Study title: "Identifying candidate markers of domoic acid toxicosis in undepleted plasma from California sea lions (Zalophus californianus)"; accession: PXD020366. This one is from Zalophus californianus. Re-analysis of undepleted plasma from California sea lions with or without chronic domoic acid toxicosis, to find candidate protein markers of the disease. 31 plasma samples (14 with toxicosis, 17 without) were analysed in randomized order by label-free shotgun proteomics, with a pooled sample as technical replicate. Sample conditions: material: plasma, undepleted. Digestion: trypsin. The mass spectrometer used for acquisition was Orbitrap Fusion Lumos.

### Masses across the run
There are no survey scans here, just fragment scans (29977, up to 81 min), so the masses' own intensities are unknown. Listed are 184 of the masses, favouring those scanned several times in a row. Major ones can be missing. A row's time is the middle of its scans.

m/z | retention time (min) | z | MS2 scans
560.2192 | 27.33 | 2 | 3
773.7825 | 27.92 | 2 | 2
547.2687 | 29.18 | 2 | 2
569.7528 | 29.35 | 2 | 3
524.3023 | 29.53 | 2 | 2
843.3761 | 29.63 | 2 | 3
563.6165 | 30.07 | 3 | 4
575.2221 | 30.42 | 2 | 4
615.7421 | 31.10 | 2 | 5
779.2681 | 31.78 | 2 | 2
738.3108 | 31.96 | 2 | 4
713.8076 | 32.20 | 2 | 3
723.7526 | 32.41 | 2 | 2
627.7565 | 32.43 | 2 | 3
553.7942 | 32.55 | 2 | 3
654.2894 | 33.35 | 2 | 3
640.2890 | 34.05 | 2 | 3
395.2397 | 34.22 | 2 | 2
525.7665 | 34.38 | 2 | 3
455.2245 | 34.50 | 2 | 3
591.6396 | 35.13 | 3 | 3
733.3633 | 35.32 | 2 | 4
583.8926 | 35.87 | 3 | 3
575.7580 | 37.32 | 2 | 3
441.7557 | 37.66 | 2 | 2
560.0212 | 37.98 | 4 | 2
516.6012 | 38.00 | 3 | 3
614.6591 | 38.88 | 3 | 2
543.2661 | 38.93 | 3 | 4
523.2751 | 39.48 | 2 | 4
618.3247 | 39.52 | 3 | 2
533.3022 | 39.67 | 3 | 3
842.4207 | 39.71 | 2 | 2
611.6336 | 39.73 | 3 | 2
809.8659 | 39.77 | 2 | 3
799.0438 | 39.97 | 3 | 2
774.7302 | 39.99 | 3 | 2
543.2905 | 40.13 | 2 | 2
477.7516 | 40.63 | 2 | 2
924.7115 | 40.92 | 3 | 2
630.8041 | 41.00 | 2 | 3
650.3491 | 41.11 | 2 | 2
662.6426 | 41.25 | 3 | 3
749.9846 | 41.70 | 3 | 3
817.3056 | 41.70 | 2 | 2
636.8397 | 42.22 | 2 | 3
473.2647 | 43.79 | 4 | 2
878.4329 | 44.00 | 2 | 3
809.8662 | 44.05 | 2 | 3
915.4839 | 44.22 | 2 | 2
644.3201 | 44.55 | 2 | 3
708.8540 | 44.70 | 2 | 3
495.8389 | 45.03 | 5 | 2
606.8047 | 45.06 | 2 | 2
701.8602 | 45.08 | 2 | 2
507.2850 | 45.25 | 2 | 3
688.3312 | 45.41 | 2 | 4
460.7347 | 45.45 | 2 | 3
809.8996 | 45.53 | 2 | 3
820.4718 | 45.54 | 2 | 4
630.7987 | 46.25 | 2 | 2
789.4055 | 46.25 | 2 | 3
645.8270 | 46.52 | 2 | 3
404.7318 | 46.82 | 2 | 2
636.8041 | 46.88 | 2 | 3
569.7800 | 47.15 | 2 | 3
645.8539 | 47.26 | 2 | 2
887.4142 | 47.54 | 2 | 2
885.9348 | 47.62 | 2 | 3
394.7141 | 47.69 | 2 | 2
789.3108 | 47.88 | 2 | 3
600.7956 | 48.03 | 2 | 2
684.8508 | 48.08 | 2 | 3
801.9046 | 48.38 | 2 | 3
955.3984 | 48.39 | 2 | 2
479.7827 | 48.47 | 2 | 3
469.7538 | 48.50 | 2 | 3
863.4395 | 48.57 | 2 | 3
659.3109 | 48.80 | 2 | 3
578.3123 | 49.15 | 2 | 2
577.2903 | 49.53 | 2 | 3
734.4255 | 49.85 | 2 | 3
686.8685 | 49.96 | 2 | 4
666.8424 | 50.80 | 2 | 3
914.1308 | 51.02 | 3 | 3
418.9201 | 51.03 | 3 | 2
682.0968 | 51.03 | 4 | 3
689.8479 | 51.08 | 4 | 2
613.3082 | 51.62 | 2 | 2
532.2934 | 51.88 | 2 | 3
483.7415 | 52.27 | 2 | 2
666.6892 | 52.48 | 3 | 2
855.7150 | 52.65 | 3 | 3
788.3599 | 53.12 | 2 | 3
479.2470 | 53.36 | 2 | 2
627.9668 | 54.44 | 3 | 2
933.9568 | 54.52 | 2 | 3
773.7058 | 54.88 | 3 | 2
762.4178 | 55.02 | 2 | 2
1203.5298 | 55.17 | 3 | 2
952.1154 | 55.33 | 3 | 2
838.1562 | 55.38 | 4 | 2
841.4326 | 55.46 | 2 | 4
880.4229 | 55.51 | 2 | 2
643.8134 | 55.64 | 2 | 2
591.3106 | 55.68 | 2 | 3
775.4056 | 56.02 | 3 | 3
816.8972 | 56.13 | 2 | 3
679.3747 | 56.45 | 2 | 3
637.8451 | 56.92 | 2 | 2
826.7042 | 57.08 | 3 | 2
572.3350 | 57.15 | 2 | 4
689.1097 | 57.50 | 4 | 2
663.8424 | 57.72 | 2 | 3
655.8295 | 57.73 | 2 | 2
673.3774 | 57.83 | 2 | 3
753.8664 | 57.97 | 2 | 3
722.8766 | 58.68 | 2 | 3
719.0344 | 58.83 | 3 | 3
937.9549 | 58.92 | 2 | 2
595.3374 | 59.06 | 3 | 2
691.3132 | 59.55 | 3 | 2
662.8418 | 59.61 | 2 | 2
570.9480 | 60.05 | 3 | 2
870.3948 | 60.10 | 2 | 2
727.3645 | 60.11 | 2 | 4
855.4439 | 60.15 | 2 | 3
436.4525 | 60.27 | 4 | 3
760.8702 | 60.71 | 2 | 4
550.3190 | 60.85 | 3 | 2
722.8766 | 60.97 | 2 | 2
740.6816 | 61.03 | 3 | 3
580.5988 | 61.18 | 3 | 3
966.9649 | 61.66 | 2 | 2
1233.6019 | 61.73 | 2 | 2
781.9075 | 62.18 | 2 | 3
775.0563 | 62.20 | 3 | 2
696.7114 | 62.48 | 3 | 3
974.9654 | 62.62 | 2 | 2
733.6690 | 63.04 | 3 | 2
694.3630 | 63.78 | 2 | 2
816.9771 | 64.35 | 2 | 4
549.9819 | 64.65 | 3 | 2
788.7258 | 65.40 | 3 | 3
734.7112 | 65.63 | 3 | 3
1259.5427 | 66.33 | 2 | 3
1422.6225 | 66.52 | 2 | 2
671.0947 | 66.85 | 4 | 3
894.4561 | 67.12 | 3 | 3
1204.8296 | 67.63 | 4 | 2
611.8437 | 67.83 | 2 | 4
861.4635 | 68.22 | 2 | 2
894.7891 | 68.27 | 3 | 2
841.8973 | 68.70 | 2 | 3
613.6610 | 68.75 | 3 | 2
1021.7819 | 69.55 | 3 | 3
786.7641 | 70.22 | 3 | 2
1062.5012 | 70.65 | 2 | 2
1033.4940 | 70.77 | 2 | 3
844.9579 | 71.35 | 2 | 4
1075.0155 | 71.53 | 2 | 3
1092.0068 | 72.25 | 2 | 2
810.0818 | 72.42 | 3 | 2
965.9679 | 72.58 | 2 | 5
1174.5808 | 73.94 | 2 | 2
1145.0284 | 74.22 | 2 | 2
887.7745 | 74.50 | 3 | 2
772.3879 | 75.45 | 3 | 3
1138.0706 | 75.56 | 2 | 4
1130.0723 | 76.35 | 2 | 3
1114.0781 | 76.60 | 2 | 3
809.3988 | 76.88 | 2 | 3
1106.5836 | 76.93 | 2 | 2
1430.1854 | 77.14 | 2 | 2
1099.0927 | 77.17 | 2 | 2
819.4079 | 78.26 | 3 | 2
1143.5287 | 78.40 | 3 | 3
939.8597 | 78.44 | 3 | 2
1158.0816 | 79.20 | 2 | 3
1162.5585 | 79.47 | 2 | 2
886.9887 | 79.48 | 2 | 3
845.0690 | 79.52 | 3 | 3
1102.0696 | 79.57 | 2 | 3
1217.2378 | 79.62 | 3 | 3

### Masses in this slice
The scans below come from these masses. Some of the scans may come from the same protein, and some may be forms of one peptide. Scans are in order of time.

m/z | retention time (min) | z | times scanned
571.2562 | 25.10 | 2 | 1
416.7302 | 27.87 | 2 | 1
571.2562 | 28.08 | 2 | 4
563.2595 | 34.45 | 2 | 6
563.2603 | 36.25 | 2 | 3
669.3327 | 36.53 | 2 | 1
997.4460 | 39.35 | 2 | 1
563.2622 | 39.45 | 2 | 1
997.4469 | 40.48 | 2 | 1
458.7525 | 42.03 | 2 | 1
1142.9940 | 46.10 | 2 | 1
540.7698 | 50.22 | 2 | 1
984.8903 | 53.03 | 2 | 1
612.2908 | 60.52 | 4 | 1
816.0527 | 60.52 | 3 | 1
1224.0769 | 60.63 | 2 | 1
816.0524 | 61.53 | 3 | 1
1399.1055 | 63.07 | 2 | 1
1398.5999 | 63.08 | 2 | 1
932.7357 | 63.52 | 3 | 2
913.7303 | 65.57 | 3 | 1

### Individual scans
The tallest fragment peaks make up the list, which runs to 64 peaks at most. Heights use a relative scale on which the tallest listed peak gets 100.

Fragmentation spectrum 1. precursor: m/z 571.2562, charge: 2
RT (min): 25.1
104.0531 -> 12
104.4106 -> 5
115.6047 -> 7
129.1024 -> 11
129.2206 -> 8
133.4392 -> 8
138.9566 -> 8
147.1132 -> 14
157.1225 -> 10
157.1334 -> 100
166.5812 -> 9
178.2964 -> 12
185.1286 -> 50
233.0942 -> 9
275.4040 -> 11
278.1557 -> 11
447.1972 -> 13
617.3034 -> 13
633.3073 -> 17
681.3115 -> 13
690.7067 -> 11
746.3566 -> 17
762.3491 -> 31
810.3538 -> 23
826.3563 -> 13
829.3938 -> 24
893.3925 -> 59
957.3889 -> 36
Explained peaks: a2 (157.1334), y7-CH4SO (893.3925), b2 (185.1286), y7 (957.3889), y6 (810.3538), y6-CH4SO (746.3566), y1 (147.1132), y5 (681.3115), imm. M (104.0531), y1-H2O (129.1024), y2 (278.1557)
Likeliest peptide: ALM[+15.9949]EM[+15.9949]QQMK, probability 90% / ALM[+15.9949]EMQQM[+15.9949]K, probability 5%
Positional isomers that this scan does not fully resolve.
From: Fibrinogen alpha chain (FGA, A0A6J2DLB9)

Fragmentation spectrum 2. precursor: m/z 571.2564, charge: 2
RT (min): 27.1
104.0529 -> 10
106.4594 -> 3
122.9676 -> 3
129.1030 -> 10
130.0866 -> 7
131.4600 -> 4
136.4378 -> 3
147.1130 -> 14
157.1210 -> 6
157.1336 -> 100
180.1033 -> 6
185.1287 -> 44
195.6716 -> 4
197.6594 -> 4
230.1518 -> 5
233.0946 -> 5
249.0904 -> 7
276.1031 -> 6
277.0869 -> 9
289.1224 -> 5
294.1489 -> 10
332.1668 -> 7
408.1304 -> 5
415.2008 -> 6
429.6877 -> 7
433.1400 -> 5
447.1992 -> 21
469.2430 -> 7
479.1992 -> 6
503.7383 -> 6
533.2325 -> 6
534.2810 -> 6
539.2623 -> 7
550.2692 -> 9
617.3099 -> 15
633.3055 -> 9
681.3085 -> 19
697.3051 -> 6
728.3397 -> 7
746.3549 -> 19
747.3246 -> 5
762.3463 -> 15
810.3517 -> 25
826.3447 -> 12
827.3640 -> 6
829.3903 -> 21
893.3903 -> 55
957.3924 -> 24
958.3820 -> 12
The same precursor as scan 1, but 2 min later. A modification may sit on another residue here, which would move the fragments between the two sites. The peaks in common include that scan's b2, y1, y5, y6 and y7.
Explained peaks: a2 (157.1336), y7-CH4SO (893.3903), b2 (185.1287), y6 (810.3517), y7 (957.3924), y7-CH4SO++ (447.1992), y6-CH4SO (746.3549), y5 (681.3085), y5-CH4SO (617.3099), y1 (147.1130), y1-H2O (129.1030), y2 (294.1489), imm. M (104.0529), internal M[+15.9949]E (277.0869), y4 (550.2692), y1-NH3 (130.0866), b3 (332.1668), precursor-CH4SO++ (539.2623), internal M[+15.9949]E-CO (249.0904), internal QM[+15.9949] (276.1031), y7++ (479.1992), y4-NH3 (533.2325), y2-CH4SO (230.1518), internal M[+15.9949]EM (408.1304)
Likeliest peptide: ALM[+15.9949]EMQQM[+15.9949]K, probability 95%
From: Fibrinogen alpha chain (FGA, A0A6J2DLB9)

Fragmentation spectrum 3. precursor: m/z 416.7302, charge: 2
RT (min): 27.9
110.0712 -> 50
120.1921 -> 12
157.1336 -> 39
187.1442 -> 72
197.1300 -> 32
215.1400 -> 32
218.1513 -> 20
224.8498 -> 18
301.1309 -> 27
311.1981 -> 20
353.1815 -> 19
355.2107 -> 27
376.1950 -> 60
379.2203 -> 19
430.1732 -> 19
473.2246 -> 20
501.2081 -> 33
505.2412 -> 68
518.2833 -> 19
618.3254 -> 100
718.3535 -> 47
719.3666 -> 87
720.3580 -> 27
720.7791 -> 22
Explained peaks: y6 (618.3254), y7 (719.3666), a2 (187.1442), y5 (505.2412), y4 (376.1950), b2-H2O (197.1300), b2 (215.1400)
Likeliest peptide: ITLEGSGR, probability 90%
From: Fibrinogen alpha chain (FGA, A0A6J2DLB9)

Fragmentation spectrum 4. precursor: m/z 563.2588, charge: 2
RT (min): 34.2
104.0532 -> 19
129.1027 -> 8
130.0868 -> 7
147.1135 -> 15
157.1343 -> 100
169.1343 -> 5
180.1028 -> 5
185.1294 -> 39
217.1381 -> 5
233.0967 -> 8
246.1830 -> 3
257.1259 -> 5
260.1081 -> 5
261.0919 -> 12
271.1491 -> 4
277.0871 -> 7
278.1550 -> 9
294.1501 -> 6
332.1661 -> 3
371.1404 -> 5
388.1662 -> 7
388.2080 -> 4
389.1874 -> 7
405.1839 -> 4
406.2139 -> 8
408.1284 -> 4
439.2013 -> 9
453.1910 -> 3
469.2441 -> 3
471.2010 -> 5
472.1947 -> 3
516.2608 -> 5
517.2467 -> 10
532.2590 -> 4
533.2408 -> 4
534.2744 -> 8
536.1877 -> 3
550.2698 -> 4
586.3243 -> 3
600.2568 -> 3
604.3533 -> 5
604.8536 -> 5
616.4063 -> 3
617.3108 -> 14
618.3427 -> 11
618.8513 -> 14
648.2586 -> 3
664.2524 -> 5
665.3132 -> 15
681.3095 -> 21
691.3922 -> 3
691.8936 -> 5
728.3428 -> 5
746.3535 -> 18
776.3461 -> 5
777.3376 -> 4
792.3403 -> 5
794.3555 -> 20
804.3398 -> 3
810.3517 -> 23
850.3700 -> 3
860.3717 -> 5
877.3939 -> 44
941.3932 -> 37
Relative to scan 1, this peptide measures about 15.99 Da lighter. Shared peaks include that scan's b2, y1 and y2. Moved by the same mass: scan 1's y5 to 665.3132, y6 to 794.3555, y7 to 941.3932.
Explained peaks: a2 (157.1343), y7-CH4SO (877.3939), b2 (185.1294), y7 (941.3932), y6 (794.3555), imm. M (104.0532), y1 (147.1135), y5 (665.3132), internal EM (261.0919), y4-NH3 (517.2467), y2 (278.1550), y7-CH4SO++ (439.2013), y1-H2O (129.1027), internal EM-CO (233.0967), y4 (534.2744), y3 (406.2139), y3-NH3 (389.1874), y1-NH3 (130.0868), internal M[+15.9949]E (277.0871), internal MQQ (388.1662), internal MQ (260.1081), y4-H2O (516.2608), y6-H2O (776.3461), internal QQ (257.1259), y7++ (471.2010), internal M[+15.9949]EM (408.1284), y6-NH3 (777.3376), b3 (332.1661), internal M[+15.9949]EMQ (536.1877)
Likeliest peptide: ALM[+15.9949]EMQQMK, probability 95%
From: Fibrinogen alpha chain (FGA, A0A6J2DLB9)

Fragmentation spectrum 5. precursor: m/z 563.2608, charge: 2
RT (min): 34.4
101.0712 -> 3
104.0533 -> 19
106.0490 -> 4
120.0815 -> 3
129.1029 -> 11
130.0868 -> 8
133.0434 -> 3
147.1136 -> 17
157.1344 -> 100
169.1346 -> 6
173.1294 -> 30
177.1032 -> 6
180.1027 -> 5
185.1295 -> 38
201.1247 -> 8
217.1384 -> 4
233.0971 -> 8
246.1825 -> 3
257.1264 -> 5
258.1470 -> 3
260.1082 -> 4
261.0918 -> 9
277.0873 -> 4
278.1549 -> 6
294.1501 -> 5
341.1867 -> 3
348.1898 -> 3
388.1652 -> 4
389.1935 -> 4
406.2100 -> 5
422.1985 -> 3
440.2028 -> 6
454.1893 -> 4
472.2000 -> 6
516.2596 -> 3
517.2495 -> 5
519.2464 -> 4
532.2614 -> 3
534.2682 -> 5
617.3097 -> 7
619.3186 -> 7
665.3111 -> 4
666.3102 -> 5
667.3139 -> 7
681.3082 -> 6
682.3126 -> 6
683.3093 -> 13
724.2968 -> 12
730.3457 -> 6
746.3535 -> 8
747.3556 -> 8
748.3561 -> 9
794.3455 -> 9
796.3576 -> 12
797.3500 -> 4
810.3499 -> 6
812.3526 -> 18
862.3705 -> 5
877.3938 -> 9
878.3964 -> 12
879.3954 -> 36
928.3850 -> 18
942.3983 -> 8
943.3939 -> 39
Same precursor as scan 4 and at about the same time. A modification may sit on another residue here, which would move the fragments between the two sites. Shared peaks include scan 4's b2, y1, y2, y3 and y4.
Explained peaks: a2 (157.1344), b2 (185.1295), imm. M (104.0533), y1 (147.1136), y1-H2O (129.1029), y7-CH4SO (877.3938), y1-NH3 (130.0868), y6-CH4SO (746.3535), y5-CH4SO (617.3097), y5 (681.3082), y6 (810.3499), y2 (278.1549), y4-NH3 (517.2495), y3 (406.2100), y4 (534.2682), internal QQM (388.1652), y4-H2O (516.2596), imm. Q (101.0712)
Likeliest peptide: ALMEM[+15.9949]QQMK, probability 90% / ALM[+15.9949]EMQQMK, probability 5%
Positional isomers that this scan does not fully resolve.
From: Fibrinogen alpha chain (FGA, A0A6J2DLB9)

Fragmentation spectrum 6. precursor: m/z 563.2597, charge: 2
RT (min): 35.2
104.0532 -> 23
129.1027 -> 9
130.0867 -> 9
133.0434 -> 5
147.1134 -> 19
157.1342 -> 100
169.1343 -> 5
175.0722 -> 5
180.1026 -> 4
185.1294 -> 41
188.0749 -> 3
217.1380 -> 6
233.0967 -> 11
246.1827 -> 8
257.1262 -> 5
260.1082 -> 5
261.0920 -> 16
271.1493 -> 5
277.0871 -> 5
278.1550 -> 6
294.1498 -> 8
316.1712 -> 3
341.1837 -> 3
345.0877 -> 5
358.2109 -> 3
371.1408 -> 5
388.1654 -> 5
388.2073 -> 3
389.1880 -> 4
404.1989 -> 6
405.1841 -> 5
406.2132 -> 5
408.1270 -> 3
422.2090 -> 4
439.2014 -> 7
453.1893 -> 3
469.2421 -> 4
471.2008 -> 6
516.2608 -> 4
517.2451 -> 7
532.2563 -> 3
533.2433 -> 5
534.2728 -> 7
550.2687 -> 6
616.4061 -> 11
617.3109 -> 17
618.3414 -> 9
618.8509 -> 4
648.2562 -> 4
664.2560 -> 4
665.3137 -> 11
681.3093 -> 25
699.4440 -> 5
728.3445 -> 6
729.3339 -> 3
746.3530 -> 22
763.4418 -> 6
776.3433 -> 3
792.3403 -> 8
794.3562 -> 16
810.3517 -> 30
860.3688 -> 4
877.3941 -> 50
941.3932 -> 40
Same precursor as scan 4. A modification may sit on another residue here, which would move the fragments between the two sites. The peaks in common include scan 4's b2, y1, y7 and y7++.
Explained peaks: a2 (157.1342), y7-CH4SO (877.3941), b2 (185.1294), y7 (941.3932), y6 (810.3517), y5 (681.3093), imm. M (104.0532), y6-CH4SO (746.3530), y1 (147.1134), y5-CH4SO (617.3109), internal ME (261.0920), internal ME-CO (233.0967), y1-H2O (129.1027), y1-NH3 (130.0867), y2 (294.1498), y6-H2O (792.3403), y7-CH4SO++ (439.2014), y4 (550.2687), y3-H2O (404.1989), y7++ (471.2008), y3-NH3 (405.1841), internal MQ (260.1082), y4-NH3 (533.2433), internal MQQ (388.1654), internal QQ (257.1262), y3 (422.2090), b3 (316.1712), y3-CH4SO (358.2109), y4-H2O (532.2563)
Likeliest peptide: ALMEMQQM[+15.9949]K, probability 75% / ALMEM[+15.9949]QQMK, probability 25%
Positional isomers that this scan does not fully resolve.
From: Fibrinogen alpha chain (FGA, A0A6J2DLB9)

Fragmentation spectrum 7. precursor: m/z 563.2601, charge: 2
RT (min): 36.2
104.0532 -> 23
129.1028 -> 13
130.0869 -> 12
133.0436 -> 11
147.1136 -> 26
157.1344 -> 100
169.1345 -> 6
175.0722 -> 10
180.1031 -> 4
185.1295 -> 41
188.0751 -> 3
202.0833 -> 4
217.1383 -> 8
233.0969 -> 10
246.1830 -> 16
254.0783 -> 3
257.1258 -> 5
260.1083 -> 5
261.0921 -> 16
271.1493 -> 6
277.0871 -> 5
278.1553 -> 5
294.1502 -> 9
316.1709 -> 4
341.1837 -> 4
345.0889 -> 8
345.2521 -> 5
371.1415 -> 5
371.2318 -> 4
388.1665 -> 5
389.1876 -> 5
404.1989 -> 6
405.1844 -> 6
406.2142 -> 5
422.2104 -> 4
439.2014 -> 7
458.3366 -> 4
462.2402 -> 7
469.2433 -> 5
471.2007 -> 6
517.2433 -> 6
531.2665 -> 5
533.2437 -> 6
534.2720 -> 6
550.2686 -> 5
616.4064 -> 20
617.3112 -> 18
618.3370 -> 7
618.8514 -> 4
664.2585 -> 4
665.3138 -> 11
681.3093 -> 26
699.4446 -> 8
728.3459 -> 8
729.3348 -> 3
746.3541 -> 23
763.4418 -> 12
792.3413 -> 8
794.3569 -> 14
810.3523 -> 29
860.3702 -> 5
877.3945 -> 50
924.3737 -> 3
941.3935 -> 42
The same precursor as scan 5, but 2 min later. A modification may sit on another residue here, which would move the fragments between the two sites. The peaks in common include that scan's b2, y1, y5 and y6.
Explained peaks: a2 (157.1344), y7-CH4SO (877.3945), y7 (941.3935), b2 (185.1295), y6 (810.3523), y5 (681.3093), y1 (147.1136), y6-CH4SO (746.3541), imm. M (104.0532), y5-CH4SO (617.3112), internal ME (261.0921), y1-H2O (129.1028), y1-NH3 (130.0869), internal ME-CO (233.0969), y2 (294.1502), y6-H2O (792.3413), y7-CH4SO++ (439.2014), y4-NH3 (533.2437), y3-NH3 (405.1844), y3-H2O (404.1989), y7++ (471.2007), internal MQQ (388.1665), internal QQ (257.1258), y4 (550.2686), internal MQ (260.1083), precursor-CH4SO++ (531.2665), b3 (316.1709), y3 (422.2104), y7-NH3 (924.3737)
Likeliest peptide: ALMEMQQM[+15.9949]K, probability 85% / ALMEM[+15.9949]QQMK, probability 15%
Positional isomers that this scan does not fully resolve.
From: Fibrinogen alpha chain (FGA, A0A6J2DLB9)

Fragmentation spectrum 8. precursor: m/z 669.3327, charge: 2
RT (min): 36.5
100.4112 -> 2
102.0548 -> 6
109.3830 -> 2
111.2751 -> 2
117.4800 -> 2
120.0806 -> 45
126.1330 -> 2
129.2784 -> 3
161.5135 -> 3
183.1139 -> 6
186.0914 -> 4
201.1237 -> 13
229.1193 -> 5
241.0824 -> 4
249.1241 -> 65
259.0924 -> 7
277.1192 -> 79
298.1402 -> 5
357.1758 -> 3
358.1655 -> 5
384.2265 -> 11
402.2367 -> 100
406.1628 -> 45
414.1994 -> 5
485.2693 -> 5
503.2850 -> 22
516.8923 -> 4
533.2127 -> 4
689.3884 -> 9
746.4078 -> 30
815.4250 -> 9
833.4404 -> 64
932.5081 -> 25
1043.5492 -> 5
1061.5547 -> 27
Explained peaks: y4 (402.2367), b2 (277.1192), a2 (249.1241), y9 (833.4404), imm. F (120.0806), b3 (406.1628), y8 (746.4078), y11 (1061.5547), y10 (932.5081), y5 (503.2850), internal VT (201.1237), y4-H2O (384.2265), y7 (689.3884), y9-H2O (815.4250), internal EE (259.0924), internal VT-H2O (183.1139), imm. E (102.0548), internal EV (229.1193), y5-H2O (485.2693), y11-H2O (1043.5492), internal EEV (358.1655), internal EE-H2O (241.0824), internal TPGT (357.1758)
Likeliest peptide: FEEVSGSVTPGTK, probability 99%
From: Fibrinogen alpha chain (FGA, A0A6J2DLB9)

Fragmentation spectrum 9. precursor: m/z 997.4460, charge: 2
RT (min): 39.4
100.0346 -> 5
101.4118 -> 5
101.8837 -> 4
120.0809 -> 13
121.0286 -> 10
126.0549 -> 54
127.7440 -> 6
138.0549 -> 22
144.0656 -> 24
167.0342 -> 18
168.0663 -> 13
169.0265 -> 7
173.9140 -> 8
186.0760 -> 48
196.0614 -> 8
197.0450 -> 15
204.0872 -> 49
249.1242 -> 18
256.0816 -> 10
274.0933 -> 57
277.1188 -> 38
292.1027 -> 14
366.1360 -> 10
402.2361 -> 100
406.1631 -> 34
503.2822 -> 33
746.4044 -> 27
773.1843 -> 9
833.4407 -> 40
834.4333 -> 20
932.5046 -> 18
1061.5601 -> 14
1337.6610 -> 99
Explained peaks: y4 (402.2361), Y0 (1337.6610), oxonium NeuAc-H2O (274.0933), oxonium HexNAc (204.0872), oxonium HexNAc-H2O (186.0760), y9 (833.4407), b2 (277.1188), b3 (406.1631), y5 (503.2822), y8 (746.4044), oxonium HexNAc fragment (144.0656), oxonium HexNAc fragment (138.0549), y10 (932.5046), a2 (249.1242), oxonium NeuAc (292.1027), y11 (1061.5601), oxonium HexNAc-2H2O (168.0663), imm. F (120.0809), oxonium HexHexNAc (366.1360)
Likeliest peptide: FEEVSGSVTPGTK with O-linked sugar of composition HexNAc1Hex1NeuAc1 (+656.228 Da); the site is not settled, probability 90%
From: Fibrinogen alpha chain (FGA, A0A6J2DLB9)

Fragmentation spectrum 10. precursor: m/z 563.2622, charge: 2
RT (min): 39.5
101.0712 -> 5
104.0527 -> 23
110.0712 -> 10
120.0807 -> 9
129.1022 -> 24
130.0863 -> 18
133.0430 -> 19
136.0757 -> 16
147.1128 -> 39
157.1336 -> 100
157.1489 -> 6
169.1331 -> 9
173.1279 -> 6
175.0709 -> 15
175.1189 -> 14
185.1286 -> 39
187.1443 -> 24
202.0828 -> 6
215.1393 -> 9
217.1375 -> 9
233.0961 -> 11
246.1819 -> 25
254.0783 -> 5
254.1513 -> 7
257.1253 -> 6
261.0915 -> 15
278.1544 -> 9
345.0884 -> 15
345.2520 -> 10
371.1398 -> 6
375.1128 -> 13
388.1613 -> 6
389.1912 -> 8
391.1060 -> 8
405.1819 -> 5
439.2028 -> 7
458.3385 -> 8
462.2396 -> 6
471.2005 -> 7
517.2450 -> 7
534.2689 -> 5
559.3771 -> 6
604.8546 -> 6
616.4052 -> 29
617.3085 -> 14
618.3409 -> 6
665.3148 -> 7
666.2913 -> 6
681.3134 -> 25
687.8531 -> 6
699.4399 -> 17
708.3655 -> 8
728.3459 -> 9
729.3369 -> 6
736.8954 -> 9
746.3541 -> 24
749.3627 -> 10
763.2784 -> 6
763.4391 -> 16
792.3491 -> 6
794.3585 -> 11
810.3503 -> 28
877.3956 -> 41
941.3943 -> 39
Same precursor as scan 5, but 5 min later. Recurring here: that scan's b2, y1, y2, y4, y5 and y6.
Explained peaks: a2 (157.1336), y7-CH4SO (877.3956), y1 (147.1128), b2 (185.1286), y7 (941.3943), y6 (810.3503), y5 (681.3134), y1-H2O (129.1022), y6-CH4SO (746.3541), imm. M (104.0527), y1-NH3 (130.0863), y5-CH4SO (617.3085), y2 (278.1544), y3-NH3 (389.1912), y4-NH3 (517.2450), y7++ (471.2005), y7-CH4SO++ (439.2028), y6-H2O (792.3491), imm. Q (101.0712), y4 (534.2689)
Likeliest peptide: ALMEM[+15.9949]QQMK, probability 85% / ALM[+15.9949]EMQQMK, probability 5%
Positional isomers that this scan does not fully resolve.
From: Fibrinogen alpha chain (FGA, A0A6J2DLB9)

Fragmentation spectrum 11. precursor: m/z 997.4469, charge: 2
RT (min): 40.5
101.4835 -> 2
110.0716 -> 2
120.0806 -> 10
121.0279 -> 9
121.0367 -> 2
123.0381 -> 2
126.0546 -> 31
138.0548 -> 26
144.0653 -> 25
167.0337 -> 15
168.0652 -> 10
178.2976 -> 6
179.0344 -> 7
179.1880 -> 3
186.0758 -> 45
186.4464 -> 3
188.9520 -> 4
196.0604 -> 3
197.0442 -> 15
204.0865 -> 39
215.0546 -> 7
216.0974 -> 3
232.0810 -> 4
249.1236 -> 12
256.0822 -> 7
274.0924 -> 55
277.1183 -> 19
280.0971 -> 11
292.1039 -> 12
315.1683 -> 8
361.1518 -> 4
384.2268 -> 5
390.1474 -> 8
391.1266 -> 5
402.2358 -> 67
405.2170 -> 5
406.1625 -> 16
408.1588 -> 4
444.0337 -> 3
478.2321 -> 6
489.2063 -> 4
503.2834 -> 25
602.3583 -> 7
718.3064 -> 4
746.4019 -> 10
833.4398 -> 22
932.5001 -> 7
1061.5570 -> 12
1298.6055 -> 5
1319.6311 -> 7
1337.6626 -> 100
Explained peaks: Y0 (1337.6626), y4 (402.2358), oxonium NeuAc-H2O (274.0924), oxonium HexNAc-H2O (186.0758), oxonium HexNAc (204.0865), oxonium HexNAc fragment (138.0548), y5 (503.2834), oxonium HexNAc fragment (144.0653), y9 (833.4398), b2 (277.1183), b3 (406.1625), y11 (1061.5570), a2 (249.1236), oxonium NeuAc (292.1039), oxonium HexNAc-2H2O (168.0652), y8 (746.4019), imm. F (120.0806), y6 (602.3583), y10 (932.5001), y4-H2O (384.2268), b7-H2O (718.3064)
Likeliest peptide: FEEVSGSVTPGTK, carrying O-linked sugar of composition HexNAc1Hex1NeuAc1 (+656.228 Da) at an undetermined site, probability 90%
From: Fibrinogen alpha chain (FGA, A0A6J2DLB9)

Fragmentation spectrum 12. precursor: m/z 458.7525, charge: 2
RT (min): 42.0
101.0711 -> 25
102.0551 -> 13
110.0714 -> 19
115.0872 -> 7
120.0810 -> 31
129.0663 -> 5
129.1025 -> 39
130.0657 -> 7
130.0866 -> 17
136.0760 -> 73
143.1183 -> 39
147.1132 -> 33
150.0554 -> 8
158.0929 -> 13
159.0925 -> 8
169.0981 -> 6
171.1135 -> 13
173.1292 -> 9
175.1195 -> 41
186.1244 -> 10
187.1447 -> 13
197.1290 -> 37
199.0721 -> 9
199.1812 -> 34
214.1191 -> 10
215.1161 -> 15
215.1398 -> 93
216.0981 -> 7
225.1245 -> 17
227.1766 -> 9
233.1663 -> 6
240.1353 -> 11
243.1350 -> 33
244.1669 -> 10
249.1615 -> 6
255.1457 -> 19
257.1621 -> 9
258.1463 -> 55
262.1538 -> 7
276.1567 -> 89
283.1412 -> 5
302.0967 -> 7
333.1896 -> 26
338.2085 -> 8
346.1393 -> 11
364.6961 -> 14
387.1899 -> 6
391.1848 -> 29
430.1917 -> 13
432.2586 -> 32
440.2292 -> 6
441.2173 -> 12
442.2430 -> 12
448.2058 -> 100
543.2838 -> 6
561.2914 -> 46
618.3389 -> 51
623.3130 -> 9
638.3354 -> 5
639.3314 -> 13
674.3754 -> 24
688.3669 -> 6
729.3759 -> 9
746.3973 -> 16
Explained peaks: y4 (448.2058), a2 (215.1398), y2 (276.1567), y2-H2O (258.1463), y5 (561.2914), y1-H2O (129.1025), internal IG-CO (143.1183), internal LL-CO (199.1812), y1 (147.1132), b2 (243.1350), y3 (391.1848), y6 (674.3754), b2-H2O (225.1245), y1-NH3 (130.0866), internal IG (171.1135), a1 (102.0551), y4-H2O (430.1917), internal LL (227.1766), b3-H2O (338.2085), y5-H2O (543.2838)
Likeliest peptide: ELLIGN[+0.9840]EK, probability 99%
From: Fibrinogen alpha chain (FGA, A0A6J2DLB9)

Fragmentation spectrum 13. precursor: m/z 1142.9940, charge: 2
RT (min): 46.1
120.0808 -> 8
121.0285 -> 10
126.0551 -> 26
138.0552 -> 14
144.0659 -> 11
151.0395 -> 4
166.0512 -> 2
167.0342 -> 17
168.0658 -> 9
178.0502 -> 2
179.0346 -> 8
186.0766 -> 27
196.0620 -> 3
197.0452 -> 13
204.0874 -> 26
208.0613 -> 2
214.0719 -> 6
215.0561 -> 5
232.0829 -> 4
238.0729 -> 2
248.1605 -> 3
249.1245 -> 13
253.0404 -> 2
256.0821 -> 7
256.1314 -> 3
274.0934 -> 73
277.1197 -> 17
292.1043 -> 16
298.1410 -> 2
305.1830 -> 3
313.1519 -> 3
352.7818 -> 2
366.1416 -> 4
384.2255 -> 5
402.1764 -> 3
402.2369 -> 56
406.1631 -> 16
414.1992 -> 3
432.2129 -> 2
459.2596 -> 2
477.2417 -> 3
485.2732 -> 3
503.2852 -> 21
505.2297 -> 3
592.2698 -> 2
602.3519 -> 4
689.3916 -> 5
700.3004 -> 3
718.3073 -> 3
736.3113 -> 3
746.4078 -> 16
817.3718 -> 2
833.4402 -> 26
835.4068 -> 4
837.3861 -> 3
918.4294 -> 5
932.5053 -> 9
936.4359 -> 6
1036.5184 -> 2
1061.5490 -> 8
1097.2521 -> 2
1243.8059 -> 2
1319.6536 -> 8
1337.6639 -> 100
Explained peaks: Y0 (1337.6639), oxonium NeuAc-H2O (274.0934), y4 (402.2369), oxonium HexNAc-H2O (186.0766), oxonium HexNAc (204.0874), y9 (833.4402), y5 (503.2852), b2 (277.1197), oxonium NeuAc (292.1043), b3 (406.1631), y8 (746.4078), oxonium HexNAc fragment (138.0552), a2 (249.1245), oxonium HexNAc fragment (144.0659), oxonium HexNAc-2H2O (168.0658), y10 (932.5053), y11 (1061.5490), imm. F (120.0808), b9 (936.4359), b9-H2O (918.4294), y7 (689.3916), y4-H2O (384.2255), oxonium HexHexNAc (366.1416), y6 (602.3519), b7-H2O (718.3073), y5-H2O (485.2732), y2 (248.1605), b7 (736.3113), y3 (305.1830), internal TPG (256.1314), b4 (505.2297), b8-H2O (817.3718), b5 (592.2698)
Likeliest peptide: FEEVSGSVTPGTK with O-linked sugar of composition HexNAc1Hex1NeuAc2 (+947.323 Da) (unlocalised), probability 90%
From: Fibrinogen alpha chain (FGA, A0A6J2DLB9)

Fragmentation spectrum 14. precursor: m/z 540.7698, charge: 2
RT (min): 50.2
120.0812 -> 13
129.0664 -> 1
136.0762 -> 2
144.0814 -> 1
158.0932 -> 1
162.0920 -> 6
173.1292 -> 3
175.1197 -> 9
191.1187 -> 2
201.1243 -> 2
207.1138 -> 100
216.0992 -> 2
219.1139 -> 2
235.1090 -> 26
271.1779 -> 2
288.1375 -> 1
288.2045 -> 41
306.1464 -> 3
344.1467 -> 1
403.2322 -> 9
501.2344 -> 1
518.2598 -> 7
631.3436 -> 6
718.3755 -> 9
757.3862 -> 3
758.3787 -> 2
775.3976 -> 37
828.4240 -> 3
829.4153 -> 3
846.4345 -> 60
Explained peaks: a2 (207.1138), y8 (846.4345), y2 (288.2045), y7 (775.3976), b2 (235.1090), imm. F (120.0812), y3 (403.2322), y1 (175.1197), y6 (718.3755), y4 (518.2598), y5 (631.3436), y8-H2O (828.4240), internal SL-CO (173.1292), b3 (306.1464), y7-H2O (757.3862), y8-NH3 (829.4153), internal FA-CO (191.1187), internal FA (219.1139), y2-NH3 (271.1779), internal AGS (216.0992), y7-NH3 (758.3787), internal SL (201.1243), internal LDD (344.1467), y1-NH3 (158.0932), internal AG (129.0664), y4-NH3 (501.2344), b3-H2O (288.1375)
Likeliest peptide: SFAGSLDDLR, probability 99%
From: Fibrinogen alpha chain (FGA, A0A6J2DLB9)

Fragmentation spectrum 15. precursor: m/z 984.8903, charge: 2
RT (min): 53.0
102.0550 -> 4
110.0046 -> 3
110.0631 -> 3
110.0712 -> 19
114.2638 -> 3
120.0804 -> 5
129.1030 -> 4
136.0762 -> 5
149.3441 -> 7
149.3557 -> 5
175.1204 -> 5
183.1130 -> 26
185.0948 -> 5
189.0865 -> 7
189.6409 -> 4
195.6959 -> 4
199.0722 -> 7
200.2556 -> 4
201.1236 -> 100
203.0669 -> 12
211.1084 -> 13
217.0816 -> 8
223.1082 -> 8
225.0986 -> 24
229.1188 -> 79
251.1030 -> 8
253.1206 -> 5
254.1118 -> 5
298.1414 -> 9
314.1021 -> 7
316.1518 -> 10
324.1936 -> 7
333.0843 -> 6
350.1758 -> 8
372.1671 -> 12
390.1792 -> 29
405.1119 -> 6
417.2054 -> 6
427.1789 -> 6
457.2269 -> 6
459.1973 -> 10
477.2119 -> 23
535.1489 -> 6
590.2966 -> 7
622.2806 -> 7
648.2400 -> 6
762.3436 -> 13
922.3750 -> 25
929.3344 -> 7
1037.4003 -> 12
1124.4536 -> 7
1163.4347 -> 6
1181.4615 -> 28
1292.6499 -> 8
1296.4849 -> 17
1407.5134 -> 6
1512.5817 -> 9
Explained peaks: a2 (201.1236), b2 (229.1188), y3 (390.1792), y11 (1181.4615), y8 (922.3750), internal SH (225.0986), y4 (477.2119), imm. H (110.0712), y12 (1296.4849), y7 (762.3436), b2-H2O (211.1084), y3-H2O (372.1671), y9 (1037.4003), internal DS (203.0669), internal IDS (316.1518), y4-H2O (459.1973), internal IDS-H2O (298.1414), y14 (1512.5817), internal SE (217.0816), y10 (1124.4536), b3-H2O (324.1936), internal SE-H2O (199.0722), internal SE-CO (189.0865), y5 (590.2966), y13-H2O (1407.5134), b4 (457.2269), y11-H2O (1163.4347), imm. F (120.0804), y2 (253.1206), a1 (102.0550)
Likeliest peptide: EVIDSEDGSDC[+57.0215]GDLSHSF, probability 99%
From: Fibrinogen alpha chain (FGA, A0A6J2DLB9)

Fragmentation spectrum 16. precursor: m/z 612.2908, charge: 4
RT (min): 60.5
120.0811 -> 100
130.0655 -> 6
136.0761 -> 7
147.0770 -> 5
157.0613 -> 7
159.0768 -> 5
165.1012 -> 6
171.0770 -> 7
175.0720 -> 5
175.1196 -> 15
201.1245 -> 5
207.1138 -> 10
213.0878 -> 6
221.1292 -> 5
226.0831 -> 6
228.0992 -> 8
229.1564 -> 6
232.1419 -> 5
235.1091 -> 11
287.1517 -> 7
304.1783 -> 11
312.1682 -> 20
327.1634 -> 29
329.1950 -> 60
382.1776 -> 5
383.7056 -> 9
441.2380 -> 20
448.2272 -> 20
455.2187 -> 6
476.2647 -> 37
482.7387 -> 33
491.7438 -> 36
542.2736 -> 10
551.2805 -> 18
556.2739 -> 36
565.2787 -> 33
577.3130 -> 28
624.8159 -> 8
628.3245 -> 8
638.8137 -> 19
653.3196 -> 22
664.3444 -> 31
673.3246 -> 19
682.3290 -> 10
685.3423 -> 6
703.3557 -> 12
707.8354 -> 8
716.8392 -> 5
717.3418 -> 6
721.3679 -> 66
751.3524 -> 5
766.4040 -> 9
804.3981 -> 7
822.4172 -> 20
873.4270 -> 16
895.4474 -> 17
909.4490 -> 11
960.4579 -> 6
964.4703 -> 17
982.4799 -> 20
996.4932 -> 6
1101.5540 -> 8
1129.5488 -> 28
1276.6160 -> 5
Explained peaks: imm. F (120.0811), y7 (721.3679), y3 (329.1950), y4 (476.2647), b8++ (491.7438), b9-H2O++ (556.2739), b9++ (565.2787), b8-H2O++ (482.7387), y6 (664.3444), b5++ (327.1634), y5 (577.3130), b9 (1129.5488), b5 (653.3196), y8 (822.4172), y3-NH3 (312.1682), b7++ (448.2272), b3 (441.2380), b8 (982.4799), b11-H2O++ (673.3246), b10++ (638.8137), b8-H2O (964.4703), b7 (895.4474), y1 (175.1196), y7-H2O (703.3557), y9 (909.4490), internal SF (235.1091), b2 (304.1783), internal SF-CO (207.1138), b11++ (682.3290), b6 (766.4040), b6++ (383.7056), a9 (1101.5540), internal SS-H2O (157.0613), b2-NH3 (287.1517), y8-H2O (804.3981), internal PDLE (455.2187), y3++ (165.1012), internal PD (213.0878), b12-H2O++ iso1 (717.3418), b10 (1276.6160), internal SS-CO (147.0770), b12-H2O++ (716.8392), internal SFF (382.1776), internal SS (175.0720), internal TG (159.0768), y2 (232.1419)
Likeliest peptide: FRHPDLESFFSSSSTGSTFPGR, probability 99%
From: Fibrinogen alpha chain (FGA, A0A6J2DLB9)

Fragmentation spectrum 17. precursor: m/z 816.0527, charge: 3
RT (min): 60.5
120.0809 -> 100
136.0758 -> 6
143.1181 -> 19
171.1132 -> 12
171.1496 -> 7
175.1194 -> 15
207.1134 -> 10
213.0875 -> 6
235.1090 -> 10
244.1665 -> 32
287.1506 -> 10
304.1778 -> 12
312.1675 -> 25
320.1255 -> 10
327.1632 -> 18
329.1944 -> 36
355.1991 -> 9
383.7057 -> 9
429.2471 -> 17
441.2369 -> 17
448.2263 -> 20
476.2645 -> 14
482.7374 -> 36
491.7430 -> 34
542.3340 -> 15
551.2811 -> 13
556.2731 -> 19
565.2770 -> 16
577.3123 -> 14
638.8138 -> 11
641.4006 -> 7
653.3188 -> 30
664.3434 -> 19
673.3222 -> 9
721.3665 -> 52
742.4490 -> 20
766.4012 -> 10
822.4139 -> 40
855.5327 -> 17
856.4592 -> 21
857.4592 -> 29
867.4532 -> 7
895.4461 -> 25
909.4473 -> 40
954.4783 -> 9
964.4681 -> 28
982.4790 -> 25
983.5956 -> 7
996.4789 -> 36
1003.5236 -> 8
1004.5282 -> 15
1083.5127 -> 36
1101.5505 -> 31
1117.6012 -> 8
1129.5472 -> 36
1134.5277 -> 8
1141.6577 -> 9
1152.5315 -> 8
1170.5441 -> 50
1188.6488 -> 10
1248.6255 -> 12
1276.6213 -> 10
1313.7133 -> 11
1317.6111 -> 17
The same neutral mass as scan 16, in a different charge state and at about the same time. Shared peaks include that scan's y1, y3, y4, y5, y6, y7, y8 and y9.
Explained peaks: imm. F (120.0809), y7 (721.3665), y12 (1170.5441), y9 (909.4473), y8 (822.4139), b9 (1129.5472), b8-H2O++ (482.7374), y11 (1083.5127), y3 (329.1944), y10 (996.4789), b8++ (491.7430), a9 (1101.5505), b5 (653.3188), b8-H2O (964.4681), b7 (895.4461), b8 (982.4790), y3-NH3 (312.1675), b7++ (448.2263), y6 (664.3434), b9-H2O++ (556.2731), b5++ (327.1632), y13 (1317.6111), b3 (441.2369), b9++ (565.2770), y1 (175.1194), y4 (476.2645), y5 (577.3123), a10 (1248.6255), b2 (304.1778), b10++ (638.8138), b10 (1276.6213), internal SF (235.1090), internal SF-CO (207.1134), b2-NH3 (287.1506), b6 (766.4012), b11-H2O++ (673.3222), b6++ (383.7057), a8 (954.4783), y12-H2O (1152.5315), a7 (867.4532), internal PD (213.0875)
Likeliest peptide: FRHPDLESFFSSSSTGSTFPGR, probability 99%
From: Fibrinogen alpha chain (FGA, A0A6J2DLB9)

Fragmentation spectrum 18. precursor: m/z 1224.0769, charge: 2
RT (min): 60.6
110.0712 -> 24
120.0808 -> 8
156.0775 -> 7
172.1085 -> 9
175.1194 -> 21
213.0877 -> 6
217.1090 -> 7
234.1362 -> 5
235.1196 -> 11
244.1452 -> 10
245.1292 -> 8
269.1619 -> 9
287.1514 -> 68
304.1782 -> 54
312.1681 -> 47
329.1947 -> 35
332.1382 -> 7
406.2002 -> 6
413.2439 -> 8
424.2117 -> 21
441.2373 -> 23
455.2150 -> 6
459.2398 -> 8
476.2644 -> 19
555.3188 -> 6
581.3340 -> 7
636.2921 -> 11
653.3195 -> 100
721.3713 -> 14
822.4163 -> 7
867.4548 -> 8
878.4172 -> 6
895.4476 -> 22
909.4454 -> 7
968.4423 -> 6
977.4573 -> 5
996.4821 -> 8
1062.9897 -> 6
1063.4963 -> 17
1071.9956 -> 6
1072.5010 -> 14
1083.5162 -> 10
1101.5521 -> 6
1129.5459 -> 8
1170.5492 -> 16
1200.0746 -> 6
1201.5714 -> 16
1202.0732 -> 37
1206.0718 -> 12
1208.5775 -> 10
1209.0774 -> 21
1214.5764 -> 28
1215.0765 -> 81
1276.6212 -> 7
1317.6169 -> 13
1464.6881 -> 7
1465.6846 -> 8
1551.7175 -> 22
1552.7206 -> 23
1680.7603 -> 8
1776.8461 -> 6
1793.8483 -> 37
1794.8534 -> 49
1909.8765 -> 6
Explained peaks: b5 (653.3195), precursor-NH3++ (1215.0765), b2-NH3 (287.1514), b2 (304.1782), y17 iso1 (1794.8534), y3-NH3 (312.1681), y17 (1793.8483), y3 (329.1947), precursor-H2O++ (1214.5764), imm. H (110.0712), y15 iso1 (1552.7206), b3 (441.2373), y15 (1551.7175), b7 (895.4476), y1 (175.1194), b3-NH3 (424.2117), y4 (476.2644), y20-H2O++ iso1 (1063.4963), y12 (1170.5492), y7 (721.3713), y20++ iso1 (1072.5010), y13 (1317.6169), b5-NH3 (636.2921), internal HP (235.1196), y11 (1083.5162), y14 iso1 (1465.6846), y4-NH3 (459.2398), imm. F (120.0808), y10 (996.4821), y16 (1680.7603), a7 (867.4548), internal FP (245.1292), a3 (413.2439), b9 (1129.5459), y8 (822.4163), y14 (1464.6881), y9 (909.4454), b10 (1276.6212), a9 (1101.5521), y20++ (1071.9956), b7-NH3 (878.4172), internal PDLE (455.2150), y20-H2O++ (1062.9897), internal PD (213.0877)
Likeliest peptide: FRHPDLESFFSSSSTGSTFPGR via the M+1 peak, probability 99%
From: Fibrinogen alpha chain (FGA, A0A6J2DLB9)

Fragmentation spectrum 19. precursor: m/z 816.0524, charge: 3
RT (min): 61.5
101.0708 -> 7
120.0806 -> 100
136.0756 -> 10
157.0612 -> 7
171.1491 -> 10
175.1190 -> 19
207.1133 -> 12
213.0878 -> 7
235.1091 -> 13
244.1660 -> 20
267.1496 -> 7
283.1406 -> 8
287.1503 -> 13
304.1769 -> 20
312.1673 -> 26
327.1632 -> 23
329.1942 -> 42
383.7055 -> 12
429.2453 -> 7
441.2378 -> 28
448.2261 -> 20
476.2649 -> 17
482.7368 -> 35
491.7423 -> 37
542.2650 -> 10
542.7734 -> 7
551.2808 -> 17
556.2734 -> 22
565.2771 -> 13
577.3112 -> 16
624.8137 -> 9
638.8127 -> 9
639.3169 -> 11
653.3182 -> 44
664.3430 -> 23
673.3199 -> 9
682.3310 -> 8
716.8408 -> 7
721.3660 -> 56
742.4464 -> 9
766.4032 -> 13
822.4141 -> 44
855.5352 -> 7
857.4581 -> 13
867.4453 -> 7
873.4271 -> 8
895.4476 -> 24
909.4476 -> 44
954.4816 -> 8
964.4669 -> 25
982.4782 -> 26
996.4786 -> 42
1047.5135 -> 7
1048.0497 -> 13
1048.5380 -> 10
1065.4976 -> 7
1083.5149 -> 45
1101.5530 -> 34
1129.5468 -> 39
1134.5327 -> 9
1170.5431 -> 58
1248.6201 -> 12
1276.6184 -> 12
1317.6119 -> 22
The same precursor as scan 17. The peaks in common include scan 17's y6, y7, y8, y9, y10, y11, y12 and y13.
Explained peaks: imm. F (120.0806), y12 (1170.5431), y7 (721.3660), y11 (1083.5149), y9 (909.4476), b5 (653.3182), y8 (822.4141), y3 (329.1942), y10 (996.4786), b9 (1129.5468), b8++ (491.7423), b8-H2O++ (482.7368), a9 (1101.5530), b3 (441.2378), b8 (982.4782), y3-NH3 (312.1673), b8-H2O (964.4669), b7 (895.4476), b5++ (327.1632), y6 (664.3430), b9-H2O++ (556.2734), y13 (1317.6119), b7++ (448.2261), b2 (304.1769), y1 (175.1190), y4 (476.2649), y5 (577.3112), b6 (766.4032), b9++ (565.2771), internal SF (235.1091), b2-NH3 (287.1503), b6++ (383.7055), a10 (1248.6201), internal SF-CO (207.1133), b10 (1276.6184), b10++ iso1 (639.3169), y11++ (542.2650), b11-H2O++ (673.3199), b10++ (638.8127), b11++ (682.3310), a8 (954.4816), a7 (867.4453), internal PD (213.0878), y11-H2O (1065.4976), b12-H2O++ (716.8408)
Likeliest peptide: FRHPDLESFFSSSSTGSTFPGR, probability 99%
From: Fibrinogen alpha chain (FGA, A0A6J2DLB9)

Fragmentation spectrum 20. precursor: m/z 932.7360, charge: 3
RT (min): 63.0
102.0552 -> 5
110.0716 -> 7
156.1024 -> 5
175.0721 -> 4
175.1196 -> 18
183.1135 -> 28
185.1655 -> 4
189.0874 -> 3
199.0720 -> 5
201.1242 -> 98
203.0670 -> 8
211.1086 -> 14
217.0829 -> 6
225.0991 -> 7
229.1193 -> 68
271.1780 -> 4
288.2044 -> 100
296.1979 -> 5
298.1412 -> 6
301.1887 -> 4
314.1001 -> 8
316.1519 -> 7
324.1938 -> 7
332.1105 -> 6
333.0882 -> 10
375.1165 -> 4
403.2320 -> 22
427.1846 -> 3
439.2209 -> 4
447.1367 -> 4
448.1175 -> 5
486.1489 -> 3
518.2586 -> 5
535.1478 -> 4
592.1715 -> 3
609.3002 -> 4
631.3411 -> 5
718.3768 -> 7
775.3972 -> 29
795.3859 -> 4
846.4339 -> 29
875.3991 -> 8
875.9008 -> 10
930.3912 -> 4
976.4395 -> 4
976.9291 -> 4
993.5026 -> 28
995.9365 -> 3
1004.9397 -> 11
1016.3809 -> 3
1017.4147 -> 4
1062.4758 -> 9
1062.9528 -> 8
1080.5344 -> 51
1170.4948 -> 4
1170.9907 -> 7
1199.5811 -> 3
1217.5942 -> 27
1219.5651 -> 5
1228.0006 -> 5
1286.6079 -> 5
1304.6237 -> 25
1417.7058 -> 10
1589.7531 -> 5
Relative to scan 15, the neutral mass is about 827.42 Da heavier. Shared peaks include that scan's b2. Moved by the same mass: scan 15's y2 to 1080.5344 (y10 here), y3 to 1217.5942 (y11 here), y4 to 1304.6237 (y12 here), y5 to 1417.7058 (y13 here), y7 to 1589.7531 (y15 here).
Explained peaks: y2 (288.2044), a2 (201.1242), b2 (229.1193), y10 (1080.5344), y8 (846.4339), y7 (775.3972), y9 (993.5026), y11 (1217.5942), y12 (1304.6237), y3 (403.2320), y1 (175.1196), b2-H2O (211.1086), y19++ (1004.9397), y13 (1417.7058), internal DC[+57.0215]G (333.0882), y16++ iso1 (875.9008), internal DS (203.0670), y16++ (875.3991), internal DSE-H2O (314.1001), b3-H2O (324.1938), imm. H (110.0716), internal SH (225.0991), internal IDS (316.1519), y6 (718.3768), y22++ iso1 (1170.9907), internal DSE (332.1105), internal IDS-H2O (298.1412), internal SE (217.0829), y15 (1589.7531), y23++ (1228.0006), y12-H2O (1286.6079), a1 (102.0552), y5 (631.3411), internal DC[+57.0215]GD (448.1175), internal SE-H2O (199.0720), y4 (518.2586), y11++ (609.3002), y18++ (976.4395), y2-NH3 (271.1780), y22++ (1170.4948), y15++ (795.3859), internal DS-CO (175.0721), b4-H2O (439.2209), internal DGSD (375.1165), internal DSED (447.1367), internal SE-CO (189.0874), y19-H2O++ (995.9365), y11-H2O (1199.5811)
Likeliest peptide: EVIDSEDGSDC[+57.0215]GDLSHSFAGSLDDLR, probability 99%
From: Fibrinogen alpha chain (FGA, A0A6J2DLB9)

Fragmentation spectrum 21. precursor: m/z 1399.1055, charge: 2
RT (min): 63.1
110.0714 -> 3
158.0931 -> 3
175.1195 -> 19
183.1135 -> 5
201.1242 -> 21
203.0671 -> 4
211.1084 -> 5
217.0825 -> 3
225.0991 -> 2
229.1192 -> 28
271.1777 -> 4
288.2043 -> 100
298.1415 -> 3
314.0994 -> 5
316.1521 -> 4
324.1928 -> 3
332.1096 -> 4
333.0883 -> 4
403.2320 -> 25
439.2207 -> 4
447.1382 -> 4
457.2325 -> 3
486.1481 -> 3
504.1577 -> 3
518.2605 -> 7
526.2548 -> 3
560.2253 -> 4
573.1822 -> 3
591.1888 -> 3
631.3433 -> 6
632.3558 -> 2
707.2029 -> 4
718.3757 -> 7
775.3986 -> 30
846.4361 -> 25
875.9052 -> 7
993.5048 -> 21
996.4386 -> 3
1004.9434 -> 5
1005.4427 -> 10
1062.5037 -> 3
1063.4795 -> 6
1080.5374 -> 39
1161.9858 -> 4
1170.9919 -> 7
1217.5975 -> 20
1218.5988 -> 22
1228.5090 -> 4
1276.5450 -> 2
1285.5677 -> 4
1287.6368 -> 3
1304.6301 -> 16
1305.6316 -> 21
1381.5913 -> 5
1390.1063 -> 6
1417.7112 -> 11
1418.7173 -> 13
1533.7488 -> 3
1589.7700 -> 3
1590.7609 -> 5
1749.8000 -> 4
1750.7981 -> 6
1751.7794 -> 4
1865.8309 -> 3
Explained peaks: y2 (288.2043), y10 (1080.5374), y7 (775.3986), b2 (229.1192), y3 (403.2320), y8 (846.4361), y11 iso1 (1218.5988), a2 (201.1242), y12 iso1 (1305.6316), y9 (993.5048), y11 (1217.5975), y1 (175.1195), y12 (1304.6301), y13 iso1 (1418.7173), y13 (1417.7112), y19++ iso1 (1005.4427), y6 (718.3757), y4 (518.2605), y16 iso1 (1750.7981), y5 (631.3433), y15 iso1 (1590.7609), y19++ (1004.9434), b2-H2O (211.1084), internal DSE-H2O (314.0994), y16 (1749.8000), internal DSED (447.1382), internal DSE (332.1096), y22-NH3++ (1161.9858), internal DC[+57.0215]G (333.0883), y2-NH3 (271.1777), internal IDS (316.1521), b4-H2O (439.2207), internal DS (203.0671), b4 (457.2325), internal IDS-H2O (298.1415), b5-H2O (526.2548), y1-NH3 (158.0931), imm. H (110.0714), b3-H2O (324.1928), internal SE (217.0825), y15 (1589.7700), internal SH (225.0991)
Likeliest peptide: EVIDSEDGSDC[+57.0215]GDLSHSFAGSLDDLR via the M+1 peak, probability 99%
From: Fibrinogen alpha chain (FGA, A0A6J2DLB9)

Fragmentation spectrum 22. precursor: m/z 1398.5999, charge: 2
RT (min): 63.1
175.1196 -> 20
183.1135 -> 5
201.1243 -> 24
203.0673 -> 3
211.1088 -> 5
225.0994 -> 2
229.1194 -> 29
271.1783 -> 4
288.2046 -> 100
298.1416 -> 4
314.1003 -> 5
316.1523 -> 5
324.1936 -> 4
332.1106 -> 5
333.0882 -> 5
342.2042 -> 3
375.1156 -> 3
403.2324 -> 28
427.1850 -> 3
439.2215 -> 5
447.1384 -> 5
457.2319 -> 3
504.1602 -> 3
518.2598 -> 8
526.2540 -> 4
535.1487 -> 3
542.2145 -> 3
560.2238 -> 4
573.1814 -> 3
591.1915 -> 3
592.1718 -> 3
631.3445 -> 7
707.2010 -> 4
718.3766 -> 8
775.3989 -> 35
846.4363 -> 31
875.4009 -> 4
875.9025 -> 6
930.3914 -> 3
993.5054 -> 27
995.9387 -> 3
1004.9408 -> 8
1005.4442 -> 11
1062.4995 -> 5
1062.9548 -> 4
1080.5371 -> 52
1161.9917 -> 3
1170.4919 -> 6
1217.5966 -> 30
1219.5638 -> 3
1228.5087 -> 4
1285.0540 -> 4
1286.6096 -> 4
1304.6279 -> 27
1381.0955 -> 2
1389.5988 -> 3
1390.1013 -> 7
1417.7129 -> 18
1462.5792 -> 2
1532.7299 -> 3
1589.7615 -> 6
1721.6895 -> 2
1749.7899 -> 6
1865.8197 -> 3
Same neutral mass as scan 20, at another charge and at about the same time. Shared peaks include scan 20's y10, y11, y12, y13, y15, y16++, y19++ and y22++.
Explained peaks: y2 (288.2046), y10 (1080.5371), y7 (775.3989), y8 (846.4363), y11 (1217.5966), b2 (229.1194), y3 (403.2324), y9 (993.5054), y12 (1304.6279), a2 (201.1243), y1 (175.1196), y13 (1417.7129), y19++ iso1 (1005.4442), y19++ (1004.9408), y4 (518.2598), y6 (718.3766), y5 (631.3445), precursor-NH3++ (1390.1013), y16 (1749.7899), y15 (1589.7615), y16++ iso1 (875.9025), y22++ (1170.4919), internal DSE (332.1106), internal DC[+57.0215]G (333.0882), internal IDS (316.1523), internal DSED (447.1384), b4-H2O (439.2215), b2-H2O (211.1088), internal DSE-H2O (314.1003), y2-NH3 (271.1783), b5-H2O (526.2540), y16++ (875.4009), b3-H2O (324.1936), y12-H2O (1286.6096), internal IDS-H2O (298.1416), b4 (457.2319), y19-H2O++ (995.9387), precursor-H2O++ (1389.5988), y14 (1532.7299), internal DS (203.0673), internal DGSD (375.1156), b3 (342.2042), internal SH (225.0994)
Likeliest peptide: EVIDSEDGSDC[+57.0215]GDLSHSFAGSLDDLR, probability 99%
From: Fibrinogen alpha chain (FGA, A0A6J2DLB9)

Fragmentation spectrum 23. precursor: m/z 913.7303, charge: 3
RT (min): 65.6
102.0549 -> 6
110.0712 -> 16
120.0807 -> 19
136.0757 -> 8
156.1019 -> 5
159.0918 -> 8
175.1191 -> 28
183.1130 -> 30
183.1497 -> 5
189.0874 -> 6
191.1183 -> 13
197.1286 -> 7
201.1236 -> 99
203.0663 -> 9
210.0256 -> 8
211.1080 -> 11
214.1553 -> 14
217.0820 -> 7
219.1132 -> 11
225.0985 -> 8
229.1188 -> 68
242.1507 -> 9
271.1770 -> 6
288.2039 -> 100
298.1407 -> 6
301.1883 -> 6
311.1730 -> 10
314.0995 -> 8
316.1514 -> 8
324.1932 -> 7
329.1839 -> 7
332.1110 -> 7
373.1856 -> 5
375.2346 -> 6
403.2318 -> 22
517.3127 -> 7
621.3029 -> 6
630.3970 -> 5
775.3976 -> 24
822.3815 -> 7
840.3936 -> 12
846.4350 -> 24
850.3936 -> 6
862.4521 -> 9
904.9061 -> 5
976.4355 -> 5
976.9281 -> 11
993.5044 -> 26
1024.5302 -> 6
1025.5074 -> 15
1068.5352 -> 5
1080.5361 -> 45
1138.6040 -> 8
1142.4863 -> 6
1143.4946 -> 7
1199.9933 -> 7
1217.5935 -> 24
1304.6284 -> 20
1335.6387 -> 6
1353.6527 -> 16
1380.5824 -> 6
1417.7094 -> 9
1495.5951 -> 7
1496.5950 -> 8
Against scan 22, this peptide measures about 57.02 Da lighter. Recurring here: scan 22's y3, y7, y8, y9, y10, y11, y12 and y13. Shifted by that mass, divided by the ion's charge: scan 22's y19++ to 976.4355.
Explained peaks: y2 (288.2039), a2 (201.1236), b2 (229.1188), y10 (1080.5361), y1 (175.1191), y9 (993.5044), y8 (846.4350), y11 (1217.5935), y7 (775.3976), y3 (403.2318), y12 (1304.6284), imm. F (120.0807), imm. H (110.0712), internal FA-CO (191.1183), internal FA (219.1132), b2-H2O (211.1080), internal DS (203.0663), y13 (1417.7094), internal DSE-H2O (314.0995), internal SH (225.0985), internal IDS (316.1514), internal AGSL (329.1839), internal SE (217.0820), b3-H2O (324.1932), internal DSE (332.1110), internal IDS-H2O (298.1407), y2-NH3 (271.1770), a1 (102.0549), internal SE-CO (189.0874), y19++ (976.4355)
Likeliest peptide: EVIDSEDGSDCGDLSHSFAGSLDDLR, probability 90%
From: Fibrinogen alpha chain (FGA, A0A6J2DLB9)

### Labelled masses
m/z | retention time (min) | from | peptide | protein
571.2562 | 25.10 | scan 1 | ALM[+15.9949]EM[+15.9949]QQMK (site uncertain) | FGA
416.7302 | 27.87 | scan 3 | ITLEGSGR | FGA
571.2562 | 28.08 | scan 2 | ALM[+15.9949]EMQQM[+15.9949]K | FGA
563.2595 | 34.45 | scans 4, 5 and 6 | ALM[+15.9949]EMQQMK | FGA
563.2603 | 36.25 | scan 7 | ALMEMQQM[+15.9949]K (site uncertain) | FGA
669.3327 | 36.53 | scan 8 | FEEVSGSVTPGTK | FGA
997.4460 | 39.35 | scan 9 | FEEVSGSVTPGTK with O-linked sugar of composition HexNAc1Hex1NeuAc1 (+656.228 Da) (unlocalised) | FGA
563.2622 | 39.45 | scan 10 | ALMEM[+15.9949]QQMK (site uncertain) | FGA
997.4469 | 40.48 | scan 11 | FEEVSGSVTPGTK plus O-linked sugar of composition HexNAc1Hex1NeuAc1 (+656.228 Da), site not determined | FGA
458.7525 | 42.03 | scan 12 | ELLIGN[+0.9840]EK | FGA
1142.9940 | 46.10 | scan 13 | FEEVSGSVTPGTK and O-linked sugar of composition HexNAc1Hex1NeuAc2 (+947.323 Da), position not fixed by the fragments | FGA
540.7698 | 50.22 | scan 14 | SFAGSLDDLR | FGA
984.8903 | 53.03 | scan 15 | EVIDSEDGSDC[+57.0215]GDLSHSF | FGA
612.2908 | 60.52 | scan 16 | FRHPDLESFFSSSSTGSTFPGR | FGA
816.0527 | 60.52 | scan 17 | FRHPDLESFFSSSSTGSTFPGR | FGA
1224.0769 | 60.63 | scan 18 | FRHPDLESFFSSSSTGSTFPGR via the M+1 peak | FGA
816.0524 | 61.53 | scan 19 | FRHPDLESFFSSSSTGSTFPGR | FGA
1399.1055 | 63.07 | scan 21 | EVIDSEDGSDC[+57.0215]GDLSHSFAGSLDDLR via the M+1 peak | FGA
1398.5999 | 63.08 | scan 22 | EVIDSEDGSDC[+57.0215]GDLSHSFAGSLDDLR | FGA
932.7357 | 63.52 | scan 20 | EVIDSEDGSDC[+57.0215]GDLSHSFAGSLDDLR | FGA
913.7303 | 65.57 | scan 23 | EVIDSEDGSDCGDLSHSFAGSLDDLR | FGA

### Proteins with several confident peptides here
- Scans 1, 2, 3, 4, 5, 6, 7, 8, 9, 10, 11, 12, 13, 14, 15, 16, 17, 18, 19, 20, 21, 22 and 23: 8 peptides of Fibrinogen alpha chain (FGA, A0A6J2DLB9). These scans cover residues 250-266, 428-440, 456-463 and 496-543 of its 872 residues.